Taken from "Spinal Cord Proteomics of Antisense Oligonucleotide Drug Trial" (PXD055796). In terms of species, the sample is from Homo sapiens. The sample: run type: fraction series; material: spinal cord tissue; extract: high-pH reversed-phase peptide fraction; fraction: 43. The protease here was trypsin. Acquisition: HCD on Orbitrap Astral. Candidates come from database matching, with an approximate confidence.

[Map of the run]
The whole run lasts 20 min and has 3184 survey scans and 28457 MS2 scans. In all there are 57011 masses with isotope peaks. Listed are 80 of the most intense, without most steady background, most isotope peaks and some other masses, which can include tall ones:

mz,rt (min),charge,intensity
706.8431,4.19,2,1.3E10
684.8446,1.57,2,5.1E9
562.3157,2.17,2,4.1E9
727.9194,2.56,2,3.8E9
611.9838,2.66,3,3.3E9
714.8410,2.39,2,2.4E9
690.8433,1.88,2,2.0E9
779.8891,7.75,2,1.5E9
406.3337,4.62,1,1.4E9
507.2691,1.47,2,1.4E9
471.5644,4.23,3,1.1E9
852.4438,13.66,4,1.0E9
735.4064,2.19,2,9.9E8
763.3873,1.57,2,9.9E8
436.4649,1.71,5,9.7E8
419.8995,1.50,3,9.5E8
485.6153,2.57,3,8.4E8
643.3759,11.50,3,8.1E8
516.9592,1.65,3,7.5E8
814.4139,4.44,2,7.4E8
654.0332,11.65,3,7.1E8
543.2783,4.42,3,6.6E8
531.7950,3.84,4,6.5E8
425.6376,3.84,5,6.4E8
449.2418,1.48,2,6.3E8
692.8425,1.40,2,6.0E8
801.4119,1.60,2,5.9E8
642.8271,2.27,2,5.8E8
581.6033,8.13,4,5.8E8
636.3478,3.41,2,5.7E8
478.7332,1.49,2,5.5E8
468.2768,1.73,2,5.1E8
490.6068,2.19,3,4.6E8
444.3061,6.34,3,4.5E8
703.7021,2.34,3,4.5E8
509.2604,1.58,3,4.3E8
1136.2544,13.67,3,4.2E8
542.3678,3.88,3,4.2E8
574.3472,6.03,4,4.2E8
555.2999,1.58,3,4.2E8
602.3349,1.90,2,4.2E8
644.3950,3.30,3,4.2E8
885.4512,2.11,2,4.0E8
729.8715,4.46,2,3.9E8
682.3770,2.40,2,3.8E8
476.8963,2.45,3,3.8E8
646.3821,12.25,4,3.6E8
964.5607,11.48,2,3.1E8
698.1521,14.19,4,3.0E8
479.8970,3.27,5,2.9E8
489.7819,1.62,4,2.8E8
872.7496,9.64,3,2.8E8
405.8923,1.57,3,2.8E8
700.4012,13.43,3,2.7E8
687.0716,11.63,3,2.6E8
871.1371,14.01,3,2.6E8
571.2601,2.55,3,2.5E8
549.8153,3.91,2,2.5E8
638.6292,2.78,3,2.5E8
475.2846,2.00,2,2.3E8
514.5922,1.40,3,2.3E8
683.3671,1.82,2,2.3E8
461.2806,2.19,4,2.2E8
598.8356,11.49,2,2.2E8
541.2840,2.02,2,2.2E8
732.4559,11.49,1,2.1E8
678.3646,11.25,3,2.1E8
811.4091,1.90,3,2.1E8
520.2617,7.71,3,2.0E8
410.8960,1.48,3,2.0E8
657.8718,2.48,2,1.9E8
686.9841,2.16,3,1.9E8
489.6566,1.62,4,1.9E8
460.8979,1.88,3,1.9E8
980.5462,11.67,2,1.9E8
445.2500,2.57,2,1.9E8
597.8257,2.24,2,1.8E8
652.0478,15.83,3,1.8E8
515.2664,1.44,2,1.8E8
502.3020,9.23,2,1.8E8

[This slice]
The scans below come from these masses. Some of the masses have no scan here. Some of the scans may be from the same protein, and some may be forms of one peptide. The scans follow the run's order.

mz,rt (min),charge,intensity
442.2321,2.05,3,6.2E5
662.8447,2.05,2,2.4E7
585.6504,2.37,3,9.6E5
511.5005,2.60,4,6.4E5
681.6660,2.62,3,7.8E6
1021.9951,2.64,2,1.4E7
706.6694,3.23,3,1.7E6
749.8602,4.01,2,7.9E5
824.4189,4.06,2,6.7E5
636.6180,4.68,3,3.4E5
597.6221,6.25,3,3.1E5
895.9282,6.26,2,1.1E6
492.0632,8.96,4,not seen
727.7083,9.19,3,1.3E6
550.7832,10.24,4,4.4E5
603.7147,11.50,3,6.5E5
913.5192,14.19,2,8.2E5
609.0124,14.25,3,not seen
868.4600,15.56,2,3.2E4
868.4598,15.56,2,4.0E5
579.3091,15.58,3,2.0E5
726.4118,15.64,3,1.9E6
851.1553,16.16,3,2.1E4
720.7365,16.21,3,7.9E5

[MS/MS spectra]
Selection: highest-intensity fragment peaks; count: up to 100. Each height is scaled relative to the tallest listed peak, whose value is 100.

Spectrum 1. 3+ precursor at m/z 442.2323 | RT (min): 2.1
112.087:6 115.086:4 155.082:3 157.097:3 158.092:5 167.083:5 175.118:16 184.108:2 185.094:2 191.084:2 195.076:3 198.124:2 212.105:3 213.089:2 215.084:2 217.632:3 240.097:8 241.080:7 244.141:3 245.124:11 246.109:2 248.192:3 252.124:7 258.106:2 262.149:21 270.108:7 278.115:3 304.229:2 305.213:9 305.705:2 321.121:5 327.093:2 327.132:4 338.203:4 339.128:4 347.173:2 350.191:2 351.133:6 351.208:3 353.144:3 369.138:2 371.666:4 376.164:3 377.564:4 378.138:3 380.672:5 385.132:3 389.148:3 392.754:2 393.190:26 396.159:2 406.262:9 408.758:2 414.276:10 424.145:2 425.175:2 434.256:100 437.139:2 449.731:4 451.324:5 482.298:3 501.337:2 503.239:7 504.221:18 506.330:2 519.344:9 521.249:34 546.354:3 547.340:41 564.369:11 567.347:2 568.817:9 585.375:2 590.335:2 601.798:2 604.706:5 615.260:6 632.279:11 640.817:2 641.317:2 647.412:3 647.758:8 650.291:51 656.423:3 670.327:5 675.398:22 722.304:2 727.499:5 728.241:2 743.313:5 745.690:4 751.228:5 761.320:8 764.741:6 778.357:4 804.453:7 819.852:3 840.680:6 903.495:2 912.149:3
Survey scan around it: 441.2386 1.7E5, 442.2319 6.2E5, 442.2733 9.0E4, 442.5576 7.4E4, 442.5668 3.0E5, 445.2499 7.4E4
Proposed sequence: [TMTpro]-ELQEQMSR [secure, 99%]
Source protein: eIF5-mimic protein 2 (BZW1, Q7L1Q6)
Peak identities: y1 (175.118); y2 (262.149); y3 (393.190); y4 (521.249); y5 (650.291); y6 (778.357); b1 (434.256); b2 (547.340); b3 (675.398); y1-NH3 (158.092); y2-H2O (244.141); y2-NH3 (245.124); y3-NH3 (376.164); y4-H2O (503.239); y4-NH3 (504.221); y4-H2O²⁺ (252.124); y5-H2O (632.279); y6-NH3 (761.320); y6-H2O²⁺ (380.672); a1 (406.262); a2 (519.344); internal QE-H2O (240.097); internal QE (258.106); internal EQM (389.148); imm(R-NH3) (112.087); tag ion (305.213)

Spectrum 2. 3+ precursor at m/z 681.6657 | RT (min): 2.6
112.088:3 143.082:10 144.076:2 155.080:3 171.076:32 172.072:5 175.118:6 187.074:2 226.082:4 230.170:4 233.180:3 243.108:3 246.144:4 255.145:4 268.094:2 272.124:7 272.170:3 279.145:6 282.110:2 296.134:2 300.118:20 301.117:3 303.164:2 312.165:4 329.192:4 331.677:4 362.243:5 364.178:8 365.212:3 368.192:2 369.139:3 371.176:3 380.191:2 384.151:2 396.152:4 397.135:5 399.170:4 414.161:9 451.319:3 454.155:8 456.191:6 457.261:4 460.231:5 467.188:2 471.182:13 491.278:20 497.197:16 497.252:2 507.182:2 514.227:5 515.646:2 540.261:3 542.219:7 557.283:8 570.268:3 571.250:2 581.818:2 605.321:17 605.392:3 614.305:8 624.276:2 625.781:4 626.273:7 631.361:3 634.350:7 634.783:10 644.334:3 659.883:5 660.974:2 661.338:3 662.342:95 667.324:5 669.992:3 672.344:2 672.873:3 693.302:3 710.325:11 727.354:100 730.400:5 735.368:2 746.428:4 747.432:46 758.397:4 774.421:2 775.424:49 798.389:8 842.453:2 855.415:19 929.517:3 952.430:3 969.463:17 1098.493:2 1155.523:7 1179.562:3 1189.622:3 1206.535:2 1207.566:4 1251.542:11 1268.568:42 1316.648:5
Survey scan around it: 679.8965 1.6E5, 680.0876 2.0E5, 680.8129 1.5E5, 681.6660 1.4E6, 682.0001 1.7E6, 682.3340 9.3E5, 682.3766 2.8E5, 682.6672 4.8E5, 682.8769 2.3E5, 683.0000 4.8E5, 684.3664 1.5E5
Proposed sequence: [TMTpro]-GENGLP[Oxidation]GENGAP[Oxidation]GPMGPR [probable, 90%]
Source protein: Collagen alpha-1(III) chain (COL3A1, P02461)
Peak identities: y1 (175.118); y2 (272.170); y3 (329.192); y4 (460.231); y5 (557.283); y5²⁺ (279.145); y6 (614.305); y7 (727.354); y7²⁺ (364.178); y8 (798.389); y9 (855.415); y10 (969.463); y11 (1098.493); y12 (1155.523); y13 (1268.568); y13²⁺ (634.783); b2 (491.278); b3 (605.321); b4 (662.342); b5 (775.424); b11 (1316.648); y2-NH3 (255.145); y3-NH3 (312.165); y5-NH3 (540.261); y7-NH3 (710.325); y10-NH3 (952.430); y13-NH3 (1251.542); y13-H2O²⁺ (625.781); y13-NH3²⁺ (626.273); b4-H2O (644.334); b5-NH3 (758.397); a5 (747.432); internal P[Oxidation]G-CO (143.082); internal NG-CO (144.076); internal GP (155.080); internal P[Oxidation]G (171.076); internal NG (172.072); internal NGA (243.108); internal P[Oxidation]GE-H2O (282.110); internal P[Oxidation]GE (300.118); internal P[Oxidation]GPM (399.170); internal P[Oxidation]GEN (414.161); internal P[Oxidation]GPMG (456.191); internal P[Oxidation]GENG (471.182); internal P[Oxidation]GENGA (542.219); imm(R-NH3) (112.088)

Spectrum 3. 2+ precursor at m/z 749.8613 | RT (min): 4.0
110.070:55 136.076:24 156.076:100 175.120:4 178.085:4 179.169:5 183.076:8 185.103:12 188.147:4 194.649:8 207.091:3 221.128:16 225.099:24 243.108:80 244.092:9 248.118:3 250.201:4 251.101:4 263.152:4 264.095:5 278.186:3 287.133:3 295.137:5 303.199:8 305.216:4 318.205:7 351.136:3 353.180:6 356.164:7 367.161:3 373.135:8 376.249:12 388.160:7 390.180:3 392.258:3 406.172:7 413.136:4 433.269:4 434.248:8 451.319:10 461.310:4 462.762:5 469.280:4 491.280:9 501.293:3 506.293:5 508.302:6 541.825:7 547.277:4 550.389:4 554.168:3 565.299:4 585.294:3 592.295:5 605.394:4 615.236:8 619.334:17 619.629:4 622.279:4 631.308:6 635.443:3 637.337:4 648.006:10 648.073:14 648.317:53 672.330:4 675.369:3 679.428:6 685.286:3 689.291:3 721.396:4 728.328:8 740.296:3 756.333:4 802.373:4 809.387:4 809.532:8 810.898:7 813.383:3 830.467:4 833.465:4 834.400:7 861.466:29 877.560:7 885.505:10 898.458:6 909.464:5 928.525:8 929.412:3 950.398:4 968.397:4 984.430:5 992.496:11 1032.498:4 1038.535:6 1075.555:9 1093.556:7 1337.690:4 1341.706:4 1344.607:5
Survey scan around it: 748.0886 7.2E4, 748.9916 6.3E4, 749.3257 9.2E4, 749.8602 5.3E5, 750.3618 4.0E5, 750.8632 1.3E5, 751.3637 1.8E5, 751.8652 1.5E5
Proposed sequence: [TMTpro]-ADQELMTYSH [secure, 99%]
Source protein: Guanine nucleotide-binding protein G(I)/G(S)/G(T) subunit beta-1 (GNB1, P62873)
Peak identities: y1 (156.076); y2 (243.108); y3 (406.172); b1 (376.249); b2 (491.280); b3 (619.334); b5 (861.466); b6 (992.496); b7 (1093.556); y2-H2O (225.099); y3-H2O (388.160); b7-H2O (1075.555); a5 (833.465); internal DQ (244.092); internal YS (251.101); internal DQE (373.135); imm(H) (110.070); imm(Y) (136.076)

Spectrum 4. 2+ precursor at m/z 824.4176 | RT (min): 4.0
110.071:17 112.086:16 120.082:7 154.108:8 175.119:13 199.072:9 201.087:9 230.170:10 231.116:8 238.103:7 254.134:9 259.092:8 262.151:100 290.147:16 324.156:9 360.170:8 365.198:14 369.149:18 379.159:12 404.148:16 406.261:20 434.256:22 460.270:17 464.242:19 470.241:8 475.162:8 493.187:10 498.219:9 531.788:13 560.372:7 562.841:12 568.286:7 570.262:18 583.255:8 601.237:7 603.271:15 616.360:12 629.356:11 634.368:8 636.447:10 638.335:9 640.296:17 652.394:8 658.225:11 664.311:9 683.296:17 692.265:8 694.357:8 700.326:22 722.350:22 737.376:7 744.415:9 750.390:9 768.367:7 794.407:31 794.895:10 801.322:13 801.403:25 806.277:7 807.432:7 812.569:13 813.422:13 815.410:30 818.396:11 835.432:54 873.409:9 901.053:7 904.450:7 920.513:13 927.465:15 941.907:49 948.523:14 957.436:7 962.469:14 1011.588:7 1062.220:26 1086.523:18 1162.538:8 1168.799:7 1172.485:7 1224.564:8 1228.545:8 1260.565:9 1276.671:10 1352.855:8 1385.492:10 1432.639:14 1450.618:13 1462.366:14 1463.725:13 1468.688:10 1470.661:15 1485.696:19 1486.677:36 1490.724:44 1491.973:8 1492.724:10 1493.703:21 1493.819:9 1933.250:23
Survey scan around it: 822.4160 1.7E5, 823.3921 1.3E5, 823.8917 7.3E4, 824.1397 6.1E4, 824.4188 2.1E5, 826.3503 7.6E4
Proposed sequence: [TMTpro]-EQC[Carbamidomethyl]LLPPEDSR [secure, 99%]
Source protein: Catechol O-methyltransferase domain-containing protein 1 (COMTD1, Q86VU5)
Peak identities: y1 (175.119); y2 (262.151); y5 (603.271); y6 (700.326); y7 (813.422); y9 (1086.523); b1 (434.256); b3 (722.350); b4 (835.432); b5 (948.523); y6-NH3 (683.296); b4-NH3 (818.396); a1 (406.261); a3 (694.357); a4 (807.432); precursor-H2O²⁺ (815.410); internal PPE (324.156); imm(R-NH3) (112.086)

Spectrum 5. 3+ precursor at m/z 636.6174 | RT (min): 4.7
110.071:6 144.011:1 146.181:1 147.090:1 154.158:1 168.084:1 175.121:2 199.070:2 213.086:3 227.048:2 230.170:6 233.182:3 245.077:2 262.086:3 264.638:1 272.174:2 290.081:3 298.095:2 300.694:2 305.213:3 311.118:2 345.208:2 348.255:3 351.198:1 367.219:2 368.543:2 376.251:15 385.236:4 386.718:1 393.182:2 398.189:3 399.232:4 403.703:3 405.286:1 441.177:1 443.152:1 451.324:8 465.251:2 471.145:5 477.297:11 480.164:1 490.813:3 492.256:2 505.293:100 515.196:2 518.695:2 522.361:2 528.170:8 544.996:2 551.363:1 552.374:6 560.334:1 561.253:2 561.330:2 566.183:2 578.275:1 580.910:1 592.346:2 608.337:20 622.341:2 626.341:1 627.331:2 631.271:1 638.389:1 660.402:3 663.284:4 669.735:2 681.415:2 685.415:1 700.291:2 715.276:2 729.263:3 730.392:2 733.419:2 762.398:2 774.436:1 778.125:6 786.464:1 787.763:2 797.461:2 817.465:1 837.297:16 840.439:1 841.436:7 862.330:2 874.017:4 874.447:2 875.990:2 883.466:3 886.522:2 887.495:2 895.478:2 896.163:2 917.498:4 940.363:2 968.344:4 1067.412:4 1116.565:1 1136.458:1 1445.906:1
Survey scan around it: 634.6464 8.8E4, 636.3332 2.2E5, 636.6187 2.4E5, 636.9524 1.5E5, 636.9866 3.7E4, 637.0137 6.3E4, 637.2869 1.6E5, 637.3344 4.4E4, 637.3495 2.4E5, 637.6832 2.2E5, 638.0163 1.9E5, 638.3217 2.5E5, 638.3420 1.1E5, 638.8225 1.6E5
Proposed sequence: [Acetyl]-MHC[Carbamidomethyl]GPPDMVC[Carbamidomethyl]ETK[TMTpro] [secure, 99%]
Source protein: N-acetylaspartate synthetase (NAT8L, Q8N9F0)
Peak identities: y1 (451.324); y2 (552.374); y3 (681.415); y4 (841.436); b2 (311.118); b3 (471.145); b4 (528.170); b7 (837.297); b8 (968.344); b9 (1067.412); b12²⁺ (729.263); b11-H2O²⁺ (669.735); a3 (443.152); imm(H) (110.071); tag ion (305.213)

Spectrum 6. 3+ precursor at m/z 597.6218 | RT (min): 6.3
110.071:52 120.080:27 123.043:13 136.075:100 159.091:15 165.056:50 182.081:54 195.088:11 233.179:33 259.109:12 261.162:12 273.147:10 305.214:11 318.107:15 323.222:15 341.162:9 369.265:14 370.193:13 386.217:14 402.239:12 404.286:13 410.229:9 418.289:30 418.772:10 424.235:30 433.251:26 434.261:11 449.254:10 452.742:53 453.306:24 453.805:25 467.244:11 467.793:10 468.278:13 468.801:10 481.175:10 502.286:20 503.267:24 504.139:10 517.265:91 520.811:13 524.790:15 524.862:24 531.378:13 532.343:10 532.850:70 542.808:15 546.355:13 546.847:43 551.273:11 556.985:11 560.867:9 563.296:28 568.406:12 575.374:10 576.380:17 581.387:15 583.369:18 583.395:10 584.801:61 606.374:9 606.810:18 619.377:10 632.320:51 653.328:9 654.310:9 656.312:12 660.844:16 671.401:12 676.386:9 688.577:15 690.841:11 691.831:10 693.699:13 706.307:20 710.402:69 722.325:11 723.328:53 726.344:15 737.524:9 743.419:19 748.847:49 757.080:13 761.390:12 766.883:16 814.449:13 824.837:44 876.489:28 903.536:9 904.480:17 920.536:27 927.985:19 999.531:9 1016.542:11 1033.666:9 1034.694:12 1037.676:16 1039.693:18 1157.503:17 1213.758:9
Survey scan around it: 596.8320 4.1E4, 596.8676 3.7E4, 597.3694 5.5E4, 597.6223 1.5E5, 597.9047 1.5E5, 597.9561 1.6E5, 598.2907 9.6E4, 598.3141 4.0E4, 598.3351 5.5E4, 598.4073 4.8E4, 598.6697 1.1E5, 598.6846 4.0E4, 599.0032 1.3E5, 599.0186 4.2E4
Proposed sequence: [TMTpro]-YLEHGEYEGNLY [secure, 99%]
Source protein: MAGUK p55 subfamily member 2 (MPP2, Q14168) (or a close relative)
Peak identities: y1 (182.081); b1 (468.278); b3 (710.402); b4²⁺ (424.235); b5 (904.480); b5²⁺ (452.742); b6²⁺ (517.265); b9²⁺ (691.831); b10²⁺ (748.847); b8-H2O²⁺ (654.310); a5 (876.489); imm(H) (110.071); imm(Y) (136.075); tag ion (305.214)

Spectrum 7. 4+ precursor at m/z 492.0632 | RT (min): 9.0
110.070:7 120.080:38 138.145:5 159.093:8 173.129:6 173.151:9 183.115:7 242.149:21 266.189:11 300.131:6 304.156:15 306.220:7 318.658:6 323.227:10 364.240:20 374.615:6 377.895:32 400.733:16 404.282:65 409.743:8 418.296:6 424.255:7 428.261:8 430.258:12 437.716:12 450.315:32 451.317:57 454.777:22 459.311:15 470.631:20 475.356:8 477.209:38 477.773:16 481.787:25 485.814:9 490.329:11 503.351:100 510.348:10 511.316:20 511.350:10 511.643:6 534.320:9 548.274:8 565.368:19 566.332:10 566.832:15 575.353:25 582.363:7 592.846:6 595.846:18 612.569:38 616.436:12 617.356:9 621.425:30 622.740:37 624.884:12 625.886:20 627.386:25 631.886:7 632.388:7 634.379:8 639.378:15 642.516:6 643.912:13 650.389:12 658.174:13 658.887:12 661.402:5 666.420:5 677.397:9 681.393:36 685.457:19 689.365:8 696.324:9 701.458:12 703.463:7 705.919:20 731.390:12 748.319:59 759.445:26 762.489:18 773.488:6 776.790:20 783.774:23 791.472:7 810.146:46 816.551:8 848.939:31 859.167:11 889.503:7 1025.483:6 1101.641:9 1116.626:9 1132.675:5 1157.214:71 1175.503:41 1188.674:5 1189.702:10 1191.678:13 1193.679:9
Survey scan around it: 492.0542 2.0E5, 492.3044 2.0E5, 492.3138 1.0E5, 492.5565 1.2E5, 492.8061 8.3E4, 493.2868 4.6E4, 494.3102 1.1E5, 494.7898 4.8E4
Proposed sequence: [TMTpro]-VVISLQLTAEK[TMTpro]R [secure, 99%]
Source protein: Peroxiredoxin-6 (PRDX6, P30041)
Peak identities: y5²⁺ (454.777); y6²⁺ (511.316); y7²⁺ (575.353); y8²⁺ (631.886); b1 (404.282); b2 (503.351); b3 (616.436); b4 (703.463); b5 (816.551); y7-NH3 (1132.675); y7-NH3²⁺ (566.832); b4-H2O (685.457); a2 (475.356); y8²⁺ M+1 (632.388)

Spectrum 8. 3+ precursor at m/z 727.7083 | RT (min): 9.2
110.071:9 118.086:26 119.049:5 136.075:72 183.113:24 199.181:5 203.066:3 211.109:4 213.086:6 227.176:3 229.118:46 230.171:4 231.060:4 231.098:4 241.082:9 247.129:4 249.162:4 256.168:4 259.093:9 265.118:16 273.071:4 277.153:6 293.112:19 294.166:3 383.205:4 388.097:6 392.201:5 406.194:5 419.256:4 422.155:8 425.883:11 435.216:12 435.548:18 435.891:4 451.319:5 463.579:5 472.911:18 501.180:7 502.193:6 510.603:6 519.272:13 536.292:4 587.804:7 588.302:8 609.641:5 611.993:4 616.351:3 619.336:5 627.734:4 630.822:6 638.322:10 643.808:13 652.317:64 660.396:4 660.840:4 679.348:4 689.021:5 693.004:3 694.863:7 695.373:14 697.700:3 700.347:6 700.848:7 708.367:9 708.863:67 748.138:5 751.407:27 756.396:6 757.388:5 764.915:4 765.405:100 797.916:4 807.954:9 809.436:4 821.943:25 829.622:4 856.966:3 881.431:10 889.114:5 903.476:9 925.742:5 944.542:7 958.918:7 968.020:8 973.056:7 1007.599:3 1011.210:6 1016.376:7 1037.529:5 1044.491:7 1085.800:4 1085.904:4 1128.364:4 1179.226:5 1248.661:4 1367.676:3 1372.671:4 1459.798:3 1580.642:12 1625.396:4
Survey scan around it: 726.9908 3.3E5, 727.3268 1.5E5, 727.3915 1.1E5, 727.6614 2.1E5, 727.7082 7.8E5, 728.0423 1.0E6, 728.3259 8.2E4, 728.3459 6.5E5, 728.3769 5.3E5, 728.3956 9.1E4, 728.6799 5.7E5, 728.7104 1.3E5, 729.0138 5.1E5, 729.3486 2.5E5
Proposed sequence: [TMTpro]-NAEFDRHELLIYEEV [secure, 99%]
Source protein: MAGUK p55 subfamily member 2 (MPP2, Q14168)
Peak identities: y1 (118.086); y2 (247.129); y5 (652.317); y6 (765.405); y11²⁺ (708.367); b1 (419.256); b3 (619.336); b5 (881.431); b6 (1037.529); b6²⁺ (519.272); b7²⁺ (587.804); b9²⁺ (708.863); b11²⁺ (821.943); b12²⁺ (903.476); y2-H2O (229.118); b8-NH3²⁺ (643.808); b9-NH3²⁺ (700.347); b10-H2O²⁺ (756.396); internal LL-CO (199.181); internal LL (227.176); internal EE-CO (231.098); internal EE-H2O (241.082); internal IY-CO (249.162); internal EE (259.093); internal YE-CO (265.118); internal IY (277.153); internal YE (293.112); internal RH (294.166); internal IYE (406.194); internal YEE (422.155); internal RHEL (536.292); imm(H) (110.071); imm(Y) (136.075); b7²⁺ M+1 (588.302); b9-NH3²⁺ M+1 (700.848)

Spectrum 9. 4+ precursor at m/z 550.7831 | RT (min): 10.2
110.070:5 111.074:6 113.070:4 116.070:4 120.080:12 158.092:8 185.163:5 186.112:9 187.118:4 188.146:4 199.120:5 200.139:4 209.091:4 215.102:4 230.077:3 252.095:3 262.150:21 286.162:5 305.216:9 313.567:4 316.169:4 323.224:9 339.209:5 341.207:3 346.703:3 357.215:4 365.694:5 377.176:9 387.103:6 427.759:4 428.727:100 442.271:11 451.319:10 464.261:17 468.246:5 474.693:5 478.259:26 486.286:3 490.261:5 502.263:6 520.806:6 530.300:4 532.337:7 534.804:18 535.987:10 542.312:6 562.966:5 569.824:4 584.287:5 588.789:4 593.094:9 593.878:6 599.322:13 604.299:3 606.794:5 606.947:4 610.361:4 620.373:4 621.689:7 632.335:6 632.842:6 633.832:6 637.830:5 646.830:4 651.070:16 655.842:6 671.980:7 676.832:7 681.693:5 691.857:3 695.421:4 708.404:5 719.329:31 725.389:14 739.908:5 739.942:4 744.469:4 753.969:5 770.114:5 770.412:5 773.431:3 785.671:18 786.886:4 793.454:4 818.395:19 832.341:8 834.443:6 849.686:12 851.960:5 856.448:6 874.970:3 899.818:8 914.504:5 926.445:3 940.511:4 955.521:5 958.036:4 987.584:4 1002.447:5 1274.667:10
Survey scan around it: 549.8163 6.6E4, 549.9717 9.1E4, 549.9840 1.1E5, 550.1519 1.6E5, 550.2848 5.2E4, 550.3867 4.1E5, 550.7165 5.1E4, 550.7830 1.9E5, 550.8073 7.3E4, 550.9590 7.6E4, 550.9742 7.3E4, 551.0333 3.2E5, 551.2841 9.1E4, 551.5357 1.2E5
Proposed sequence: [TMTpro]-HEGLDVIENAVDNLDSR [secure, 99%]
Source protein: SLIT-ROBO Rho GTPase-activating protein 3 (SRGAP3, O43295)
Peak identities: y2 (262.150); y3 (377.176); y4 (490.261); y5 (604.299); y6 (719.329); y7 (818.395); y14²⁺ (786.886); b1 (442.271); b2²⁺ (286.162); b5 (856.448); b5²⁺ (428.727); b6 (955.521); b6²⁺ (478.259); b7²⁺ (534.804); b8²⁺ (599.322); b10²⁺ (691.857); y1-NH3 (158.092); imm(H) (110.070); tag ion (305.216)

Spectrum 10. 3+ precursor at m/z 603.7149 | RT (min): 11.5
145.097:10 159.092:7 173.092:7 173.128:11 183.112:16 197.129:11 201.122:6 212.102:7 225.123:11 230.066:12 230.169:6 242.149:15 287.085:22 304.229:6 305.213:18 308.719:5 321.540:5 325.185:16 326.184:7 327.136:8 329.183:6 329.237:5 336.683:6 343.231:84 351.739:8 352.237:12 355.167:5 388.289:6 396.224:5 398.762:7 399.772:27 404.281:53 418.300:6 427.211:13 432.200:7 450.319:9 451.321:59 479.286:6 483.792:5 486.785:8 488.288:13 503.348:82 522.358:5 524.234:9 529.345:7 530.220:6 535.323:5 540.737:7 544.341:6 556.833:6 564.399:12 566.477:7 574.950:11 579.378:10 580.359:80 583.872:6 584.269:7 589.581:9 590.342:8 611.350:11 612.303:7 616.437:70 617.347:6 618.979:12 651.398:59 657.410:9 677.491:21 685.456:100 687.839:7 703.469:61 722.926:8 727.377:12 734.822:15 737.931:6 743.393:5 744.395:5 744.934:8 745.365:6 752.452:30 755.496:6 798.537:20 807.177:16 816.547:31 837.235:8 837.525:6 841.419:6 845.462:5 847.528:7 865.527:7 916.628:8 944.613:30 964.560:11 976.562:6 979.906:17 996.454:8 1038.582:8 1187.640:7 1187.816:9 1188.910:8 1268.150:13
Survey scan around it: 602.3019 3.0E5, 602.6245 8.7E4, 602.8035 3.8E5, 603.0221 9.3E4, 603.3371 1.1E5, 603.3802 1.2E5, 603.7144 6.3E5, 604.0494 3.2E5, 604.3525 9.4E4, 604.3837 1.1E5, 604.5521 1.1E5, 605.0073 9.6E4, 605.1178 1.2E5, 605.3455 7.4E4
Against scan 7, the neutral mass is about 156.10 Da lighter. Shared peaks include that scan's b1, b2, b3, b4 and b5.
Proposed sequence: [TMTpro]-VVISLQLTAEK[TMTpro] [secure, 99%]
Source protein: Peroxiredoxin-6 (PRDX6, P30041)
Peak identities: y1 (451.321); y2 (580.359); y3 (651.398); y4 (752.452); y5 (865.527); b1 (404.281); b2 (503.348); b3 (616.437); b4 (703.469); b5 (816.547); b6 (944.613); y5-H2O (847.528); y6-NH3 (976.562); y6-H2O²⁺ (488.288); b4-H2O (685.456); b5-H2O (798.537); internal TA-CO (145.097); internal TA (173.092); internal IS-CO (173.128); internal IS-H2O (183.112); internal IS (201.122); internal LQ (242.149); internal SLQ (329.183); tag ion (305.213)

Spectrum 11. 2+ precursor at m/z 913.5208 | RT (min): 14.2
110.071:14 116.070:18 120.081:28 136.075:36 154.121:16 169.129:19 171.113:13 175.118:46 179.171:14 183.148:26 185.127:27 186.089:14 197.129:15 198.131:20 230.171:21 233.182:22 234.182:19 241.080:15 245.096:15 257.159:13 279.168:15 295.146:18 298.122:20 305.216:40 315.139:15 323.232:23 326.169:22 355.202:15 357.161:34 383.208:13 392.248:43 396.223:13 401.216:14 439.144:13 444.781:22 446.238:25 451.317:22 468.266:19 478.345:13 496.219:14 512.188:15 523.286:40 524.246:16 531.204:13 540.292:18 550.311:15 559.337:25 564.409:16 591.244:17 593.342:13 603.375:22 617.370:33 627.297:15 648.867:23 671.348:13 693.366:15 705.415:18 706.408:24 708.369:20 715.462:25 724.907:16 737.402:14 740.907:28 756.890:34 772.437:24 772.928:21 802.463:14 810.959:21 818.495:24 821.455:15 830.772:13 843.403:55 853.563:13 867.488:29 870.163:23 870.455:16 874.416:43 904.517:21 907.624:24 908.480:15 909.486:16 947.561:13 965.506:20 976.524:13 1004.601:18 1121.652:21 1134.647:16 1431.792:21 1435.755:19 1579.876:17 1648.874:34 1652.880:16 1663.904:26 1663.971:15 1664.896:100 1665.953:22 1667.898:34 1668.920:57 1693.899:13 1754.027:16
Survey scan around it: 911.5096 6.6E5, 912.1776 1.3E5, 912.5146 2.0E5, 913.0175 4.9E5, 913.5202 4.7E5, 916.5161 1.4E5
Proposed sequence: [TMTpro]-SMANLSVLFGQVVR picked at isotope +1 [secure, 99%]
Source protein: Mitochondrial potassium channel ATP-binding subunit (ABCB8, Q9NUT2)
Peak identities: y1 (175.118); y6 (705.415); y7 (818.495); y9 (1004.601); y10²⁺ (559.337); b1 (392.248); b2 (523.286); b4 (708.369); b5 (821.455); b6 (908.480); y2-NH3 (257.159); b11-NH3 (1435.755); precursor-NH3²⁺ (904.517); imm(F) (120.081); tag ion (305.216); b6 M+1 (909.486)

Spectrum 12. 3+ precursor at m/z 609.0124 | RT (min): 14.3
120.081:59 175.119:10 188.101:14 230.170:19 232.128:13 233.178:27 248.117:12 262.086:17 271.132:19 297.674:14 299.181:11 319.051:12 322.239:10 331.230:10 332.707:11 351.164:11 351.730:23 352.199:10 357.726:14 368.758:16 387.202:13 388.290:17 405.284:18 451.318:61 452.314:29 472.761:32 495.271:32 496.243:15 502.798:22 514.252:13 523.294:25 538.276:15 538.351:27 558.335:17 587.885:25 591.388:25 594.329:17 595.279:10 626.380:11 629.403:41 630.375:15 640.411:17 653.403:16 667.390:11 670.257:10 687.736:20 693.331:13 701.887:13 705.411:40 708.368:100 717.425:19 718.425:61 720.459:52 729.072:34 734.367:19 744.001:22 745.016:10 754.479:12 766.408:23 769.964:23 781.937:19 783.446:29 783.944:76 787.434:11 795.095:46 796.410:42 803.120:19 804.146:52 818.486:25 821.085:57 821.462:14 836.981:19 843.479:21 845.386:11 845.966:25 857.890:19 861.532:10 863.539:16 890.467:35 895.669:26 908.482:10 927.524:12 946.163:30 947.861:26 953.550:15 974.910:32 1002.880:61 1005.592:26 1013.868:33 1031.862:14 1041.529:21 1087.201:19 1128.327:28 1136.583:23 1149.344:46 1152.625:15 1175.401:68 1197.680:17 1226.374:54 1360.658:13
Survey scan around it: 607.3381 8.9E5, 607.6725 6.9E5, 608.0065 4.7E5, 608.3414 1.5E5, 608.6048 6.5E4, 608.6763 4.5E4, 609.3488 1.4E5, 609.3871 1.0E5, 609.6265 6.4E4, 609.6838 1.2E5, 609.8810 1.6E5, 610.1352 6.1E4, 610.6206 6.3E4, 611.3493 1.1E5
Proposed sequence: [TMTpro]-SMANLSVLFGQVVR [secure, 99%]
Source protein: Mitochondrial potassium channel ATP-binding subunit (ABCB8, Q9NUT2)
Peak identities: y1 (175.119); y5 (558.335); y6 (705.411); y7 (818.486); y9²⁺ (502.798); b2 (523.294); b3 (594.329); b4 (708.368); b5 (821.462); b6 (908.482); b6-H2O (890.467); imm(F) (120.081)

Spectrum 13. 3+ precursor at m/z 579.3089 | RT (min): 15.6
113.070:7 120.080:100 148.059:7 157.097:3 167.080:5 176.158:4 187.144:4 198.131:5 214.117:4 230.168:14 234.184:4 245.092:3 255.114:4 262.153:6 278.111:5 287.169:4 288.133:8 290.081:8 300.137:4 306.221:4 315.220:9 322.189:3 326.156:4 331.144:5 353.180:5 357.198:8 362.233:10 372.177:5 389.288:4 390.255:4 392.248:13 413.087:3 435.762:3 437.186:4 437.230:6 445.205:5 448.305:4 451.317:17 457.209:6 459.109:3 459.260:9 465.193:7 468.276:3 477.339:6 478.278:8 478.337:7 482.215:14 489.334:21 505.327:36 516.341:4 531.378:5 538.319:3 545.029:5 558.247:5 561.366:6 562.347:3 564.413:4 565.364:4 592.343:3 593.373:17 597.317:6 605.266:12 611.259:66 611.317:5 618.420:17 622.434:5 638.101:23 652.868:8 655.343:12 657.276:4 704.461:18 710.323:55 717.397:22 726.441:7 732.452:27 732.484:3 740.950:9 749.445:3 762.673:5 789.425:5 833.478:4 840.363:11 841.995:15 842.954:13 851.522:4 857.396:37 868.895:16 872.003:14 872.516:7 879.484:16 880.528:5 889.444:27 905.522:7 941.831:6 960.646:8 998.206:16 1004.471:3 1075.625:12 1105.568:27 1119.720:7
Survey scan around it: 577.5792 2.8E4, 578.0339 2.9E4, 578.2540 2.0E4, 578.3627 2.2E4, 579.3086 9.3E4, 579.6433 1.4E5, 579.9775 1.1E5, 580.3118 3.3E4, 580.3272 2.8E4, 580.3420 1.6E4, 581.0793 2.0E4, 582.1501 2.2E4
Proposed sequence: [TMTpro]-SIINFFVEC[Carbamidomethyl]FR [secure, 99%]
Source protein: A-type potassium channel modulatory protein DPP6 (DPP6, P42658)
Peak identities: y2 (322.189); y3 (482.215); y4 (611.259); y5 (710.323); y6 (857.396); y7 (1004.471); b1 (392.248); b2 (505.327); b3 (618.420); b4 (732.452); y3-NH3 (465.193); y6-NH3 (840.363); a2 (477.339); a4 (704.461); imm(F) (120.080)

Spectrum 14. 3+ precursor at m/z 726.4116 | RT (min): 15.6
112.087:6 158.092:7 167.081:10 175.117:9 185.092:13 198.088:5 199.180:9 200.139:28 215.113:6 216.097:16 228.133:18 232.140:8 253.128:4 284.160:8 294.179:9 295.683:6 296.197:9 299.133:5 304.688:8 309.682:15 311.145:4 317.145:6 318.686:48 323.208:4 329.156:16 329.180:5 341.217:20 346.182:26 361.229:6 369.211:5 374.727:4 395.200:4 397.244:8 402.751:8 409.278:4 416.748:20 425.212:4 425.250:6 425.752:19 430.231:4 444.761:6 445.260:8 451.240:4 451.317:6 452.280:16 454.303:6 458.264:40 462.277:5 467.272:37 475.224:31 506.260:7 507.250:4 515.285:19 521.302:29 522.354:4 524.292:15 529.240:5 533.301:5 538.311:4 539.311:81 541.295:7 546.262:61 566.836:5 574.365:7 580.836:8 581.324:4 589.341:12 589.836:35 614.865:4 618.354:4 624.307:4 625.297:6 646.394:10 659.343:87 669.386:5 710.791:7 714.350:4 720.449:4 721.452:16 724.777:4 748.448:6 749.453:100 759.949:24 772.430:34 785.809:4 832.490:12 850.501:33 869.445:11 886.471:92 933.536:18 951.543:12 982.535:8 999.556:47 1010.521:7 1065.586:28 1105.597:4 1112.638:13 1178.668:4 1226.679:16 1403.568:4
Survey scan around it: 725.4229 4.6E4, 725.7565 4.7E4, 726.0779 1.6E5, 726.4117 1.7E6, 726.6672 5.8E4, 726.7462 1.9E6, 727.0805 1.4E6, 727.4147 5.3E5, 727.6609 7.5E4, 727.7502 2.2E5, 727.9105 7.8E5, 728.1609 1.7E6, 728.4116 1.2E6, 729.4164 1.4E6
Proposed sequence: [TMTpro]-FSPLTTNLINLLAENGR [secure, 99%]
Source protein: ATP synthase peripheral stalk subunit OSCP, mitochondrial (ATP5PO, P48047)
Peak identities: y1 (175.117); y2 (232.140); y3 (346.182); y4 (475.224); y5 (546.262); y6 (659.343); y7 (772.430); y8 (886.471); y9 (999.556); y10 (1112.638); y11 (1226.679); b1 (452.280); b2 (539.311); b4 (749.453); b5 (850.501); b6 (951.543); b7 (1065.586); b8 (1178.668); y1-NH3 (158.092); y2-NH3 (215.113); y3-NH3 (329.156); y5-NH3 (529.240); y8-NH3 (869.445); y9-NH3 (982.535); b2-H2O (521.302); b3-H2O (618.354); b5-H2O (832.490); b6-H2O (933.536); a4 (721.452); internal SP-H2O (167.081); internal SP (185.092); internal TN-H2O (198.088); internal NL-CO (200.139); internal TN (216.097); internal NL (228.133); internal TTN-H2O (299.133); internal TTN (317.145); internal TNL (329.180); internal NLI (341.217); internal LTTN (430.231); internal LINL (454.303); imm(R-NH3) (112.087)

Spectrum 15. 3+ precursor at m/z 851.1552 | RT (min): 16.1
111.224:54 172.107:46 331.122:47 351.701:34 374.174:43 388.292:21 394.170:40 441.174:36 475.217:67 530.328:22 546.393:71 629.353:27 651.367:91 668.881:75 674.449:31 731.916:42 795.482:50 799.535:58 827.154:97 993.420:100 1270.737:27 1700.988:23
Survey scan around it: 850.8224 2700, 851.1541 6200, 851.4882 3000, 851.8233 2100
Proposed sequence: unassigned

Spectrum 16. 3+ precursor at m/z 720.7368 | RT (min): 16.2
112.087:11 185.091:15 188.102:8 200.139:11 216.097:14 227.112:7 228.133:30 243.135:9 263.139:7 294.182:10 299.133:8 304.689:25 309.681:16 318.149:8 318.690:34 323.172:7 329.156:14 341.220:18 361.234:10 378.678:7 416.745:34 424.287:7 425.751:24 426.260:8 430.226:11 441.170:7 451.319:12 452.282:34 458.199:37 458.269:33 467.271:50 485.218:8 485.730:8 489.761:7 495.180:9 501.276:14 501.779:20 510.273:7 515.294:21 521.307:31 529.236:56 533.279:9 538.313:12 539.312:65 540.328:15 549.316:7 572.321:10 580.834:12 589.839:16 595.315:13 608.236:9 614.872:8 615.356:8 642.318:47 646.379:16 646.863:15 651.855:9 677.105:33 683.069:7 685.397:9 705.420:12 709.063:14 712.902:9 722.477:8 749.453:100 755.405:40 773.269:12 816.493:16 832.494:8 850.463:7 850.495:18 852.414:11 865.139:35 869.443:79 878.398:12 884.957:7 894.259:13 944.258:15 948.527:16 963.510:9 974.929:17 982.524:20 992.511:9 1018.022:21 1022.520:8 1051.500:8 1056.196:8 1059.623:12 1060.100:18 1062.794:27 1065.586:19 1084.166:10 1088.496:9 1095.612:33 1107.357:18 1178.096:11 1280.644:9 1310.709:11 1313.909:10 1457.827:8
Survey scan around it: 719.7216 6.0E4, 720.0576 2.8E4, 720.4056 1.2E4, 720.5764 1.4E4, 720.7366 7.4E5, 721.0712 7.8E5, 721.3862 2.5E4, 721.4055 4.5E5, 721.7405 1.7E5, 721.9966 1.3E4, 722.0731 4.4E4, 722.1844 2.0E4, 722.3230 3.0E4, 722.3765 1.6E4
Compared with scan 14, this peptide measures about 17.02 Da lighter. Recurring here: that scan's b1, b2, b4, b5 and b7. Shifted by that mass: that scan's y3 to 329.156, y4 to 458.199, y5 to 529.236, y6 to 642.318, y7 to 755.405.
Proposed sequence: [TMTpro]-FSPLTTNLINLLAEN[Ammonia-loss]GR [favoured, 70%]
Source protein: ATP synthase peripheral stalk subunit OSCP, mitochondrial (ATP5PO, P48047), if the peptide is right
Peak identities: y3 (329.156); y4 (458.199); y5 (529.236); y6 (642.318); y7 (755.405); y8 (869.443); y9 (982.524); y10 (1095.612); y12 (1310.709); b1 (452.282); b2 (539.312); b4 (749.453); b5 (850.495); b7 (1065.586); y4-NH3 (441.170); y8-NH3 (852.414); b2-H2O (521.307); b5-H2O (832.494); a1 (424.287); internal NLI (341.220); internal LTTN (430.226); imm(R-NH3) (112.087)

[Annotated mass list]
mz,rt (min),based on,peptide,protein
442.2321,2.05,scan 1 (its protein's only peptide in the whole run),[TMTpro]-ELQEQMSR,BZW1 (rests on one peptide)
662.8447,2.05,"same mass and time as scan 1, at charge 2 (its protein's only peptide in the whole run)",[TMTpro]-ELQEQMSR,BZW1 (rests on one peptide)
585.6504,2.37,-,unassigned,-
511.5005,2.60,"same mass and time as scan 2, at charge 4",[TMTpro]-GENGLP[Oxidation]GENGAP[Oxidation]GPMGPR,COL3A1
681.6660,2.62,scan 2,[TMTpro]-GENGLP[Oxidation]GENGAP[Oxidation]GPMGPR,COL3A1
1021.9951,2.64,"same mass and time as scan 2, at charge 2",[TMTpro]-GENGLP[Oxidation]GENGAP[Oxidation]GPMGPR,COL3A1
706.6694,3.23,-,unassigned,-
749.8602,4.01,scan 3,[TMTpro]-ADQELMTYSH,GNB1
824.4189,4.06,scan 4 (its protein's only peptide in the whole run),[TMTpro]-EQC[Carbamidomethyl]LLPPEDSR,COMTD1 (rests on one peptide)
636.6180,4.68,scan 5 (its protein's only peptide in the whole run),[Acetyl]-MHC[Carbamidomethyl]GPPDMVC[Carbamidomethyl]ETK[TMTpro],NAT8L (rests on one peptide)
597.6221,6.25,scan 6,[TMTpro]-YLEHGEYEGNLY,MPP2 (or a close relative)
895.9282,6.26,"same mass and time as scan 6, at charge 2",[TMTpro]-YLEHGEYEGNLY,MPP2 (or a close relative)
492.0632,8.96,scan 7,[TMTpro]-VVISLQLTAEK[TMTpro]R,PRDX6
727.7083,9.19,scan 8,[TMTpro]-NAEFDRHELLIYEEV,MPP2
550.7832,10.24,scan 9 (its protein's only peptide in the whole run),[TMTpro]-HEGLDVIENAVDNLDSR,SRGAP3 (rests on one peptide)
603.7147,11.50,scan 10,[TMTpro]-VVISLQLTAEK[TMTpro],PRDX6
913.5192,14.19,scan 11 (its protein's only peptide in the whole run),[TMTpro]-SMANLSVLFGQVVR picked at isotope +1,ABCB8 (rests on one peptide)
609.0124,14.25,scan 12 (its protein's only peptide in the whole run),[TMTpro]-SMANLSVLFGQVVR,ABCB8 (rests on one peptide)
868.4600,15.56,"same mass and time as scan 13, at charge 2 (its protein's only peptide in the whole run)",[TMTpro]-SIINFFVEC[Carbamidomethyl]FR,DPP6 (rests on one peptide)
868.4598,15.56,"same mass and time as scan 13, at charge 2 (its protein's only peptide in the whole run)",[TMTpro]-SIINFFVEC[Carbamidomethyl]FR,DPP6 (rests on one peptide)
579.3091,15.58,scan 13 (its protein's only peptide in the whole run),[TMTpro]-SIINFFVEC[Carbamidomethyl]FR,DPP6 (rests on one peptide)
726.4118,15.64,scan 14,[TMTpro]-FSPLTTNLINLLAENGR,ATP5PO
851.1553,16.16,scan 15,unassigned,-
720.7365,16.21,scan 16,[TMTpro]-FSPLTTNLINLLAEN[Ammonia-loss]GR (uncertain),"ATP5PO, if the peptide is right"

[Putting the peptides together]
- Scans 6 and 8: 2 peptides of MAGUK p55 subfamily member 2 (MPP2, Q14168). These scans cover residues 352-366 and 440-451 of its 576 residues. 1 of the peptides could also come from a close relative.
- Scans 7 and 10: 2 peptides of Peroxiredoxin-6 (PRDX6, P30041). These scans cover residues 163-174 of its 224 residues.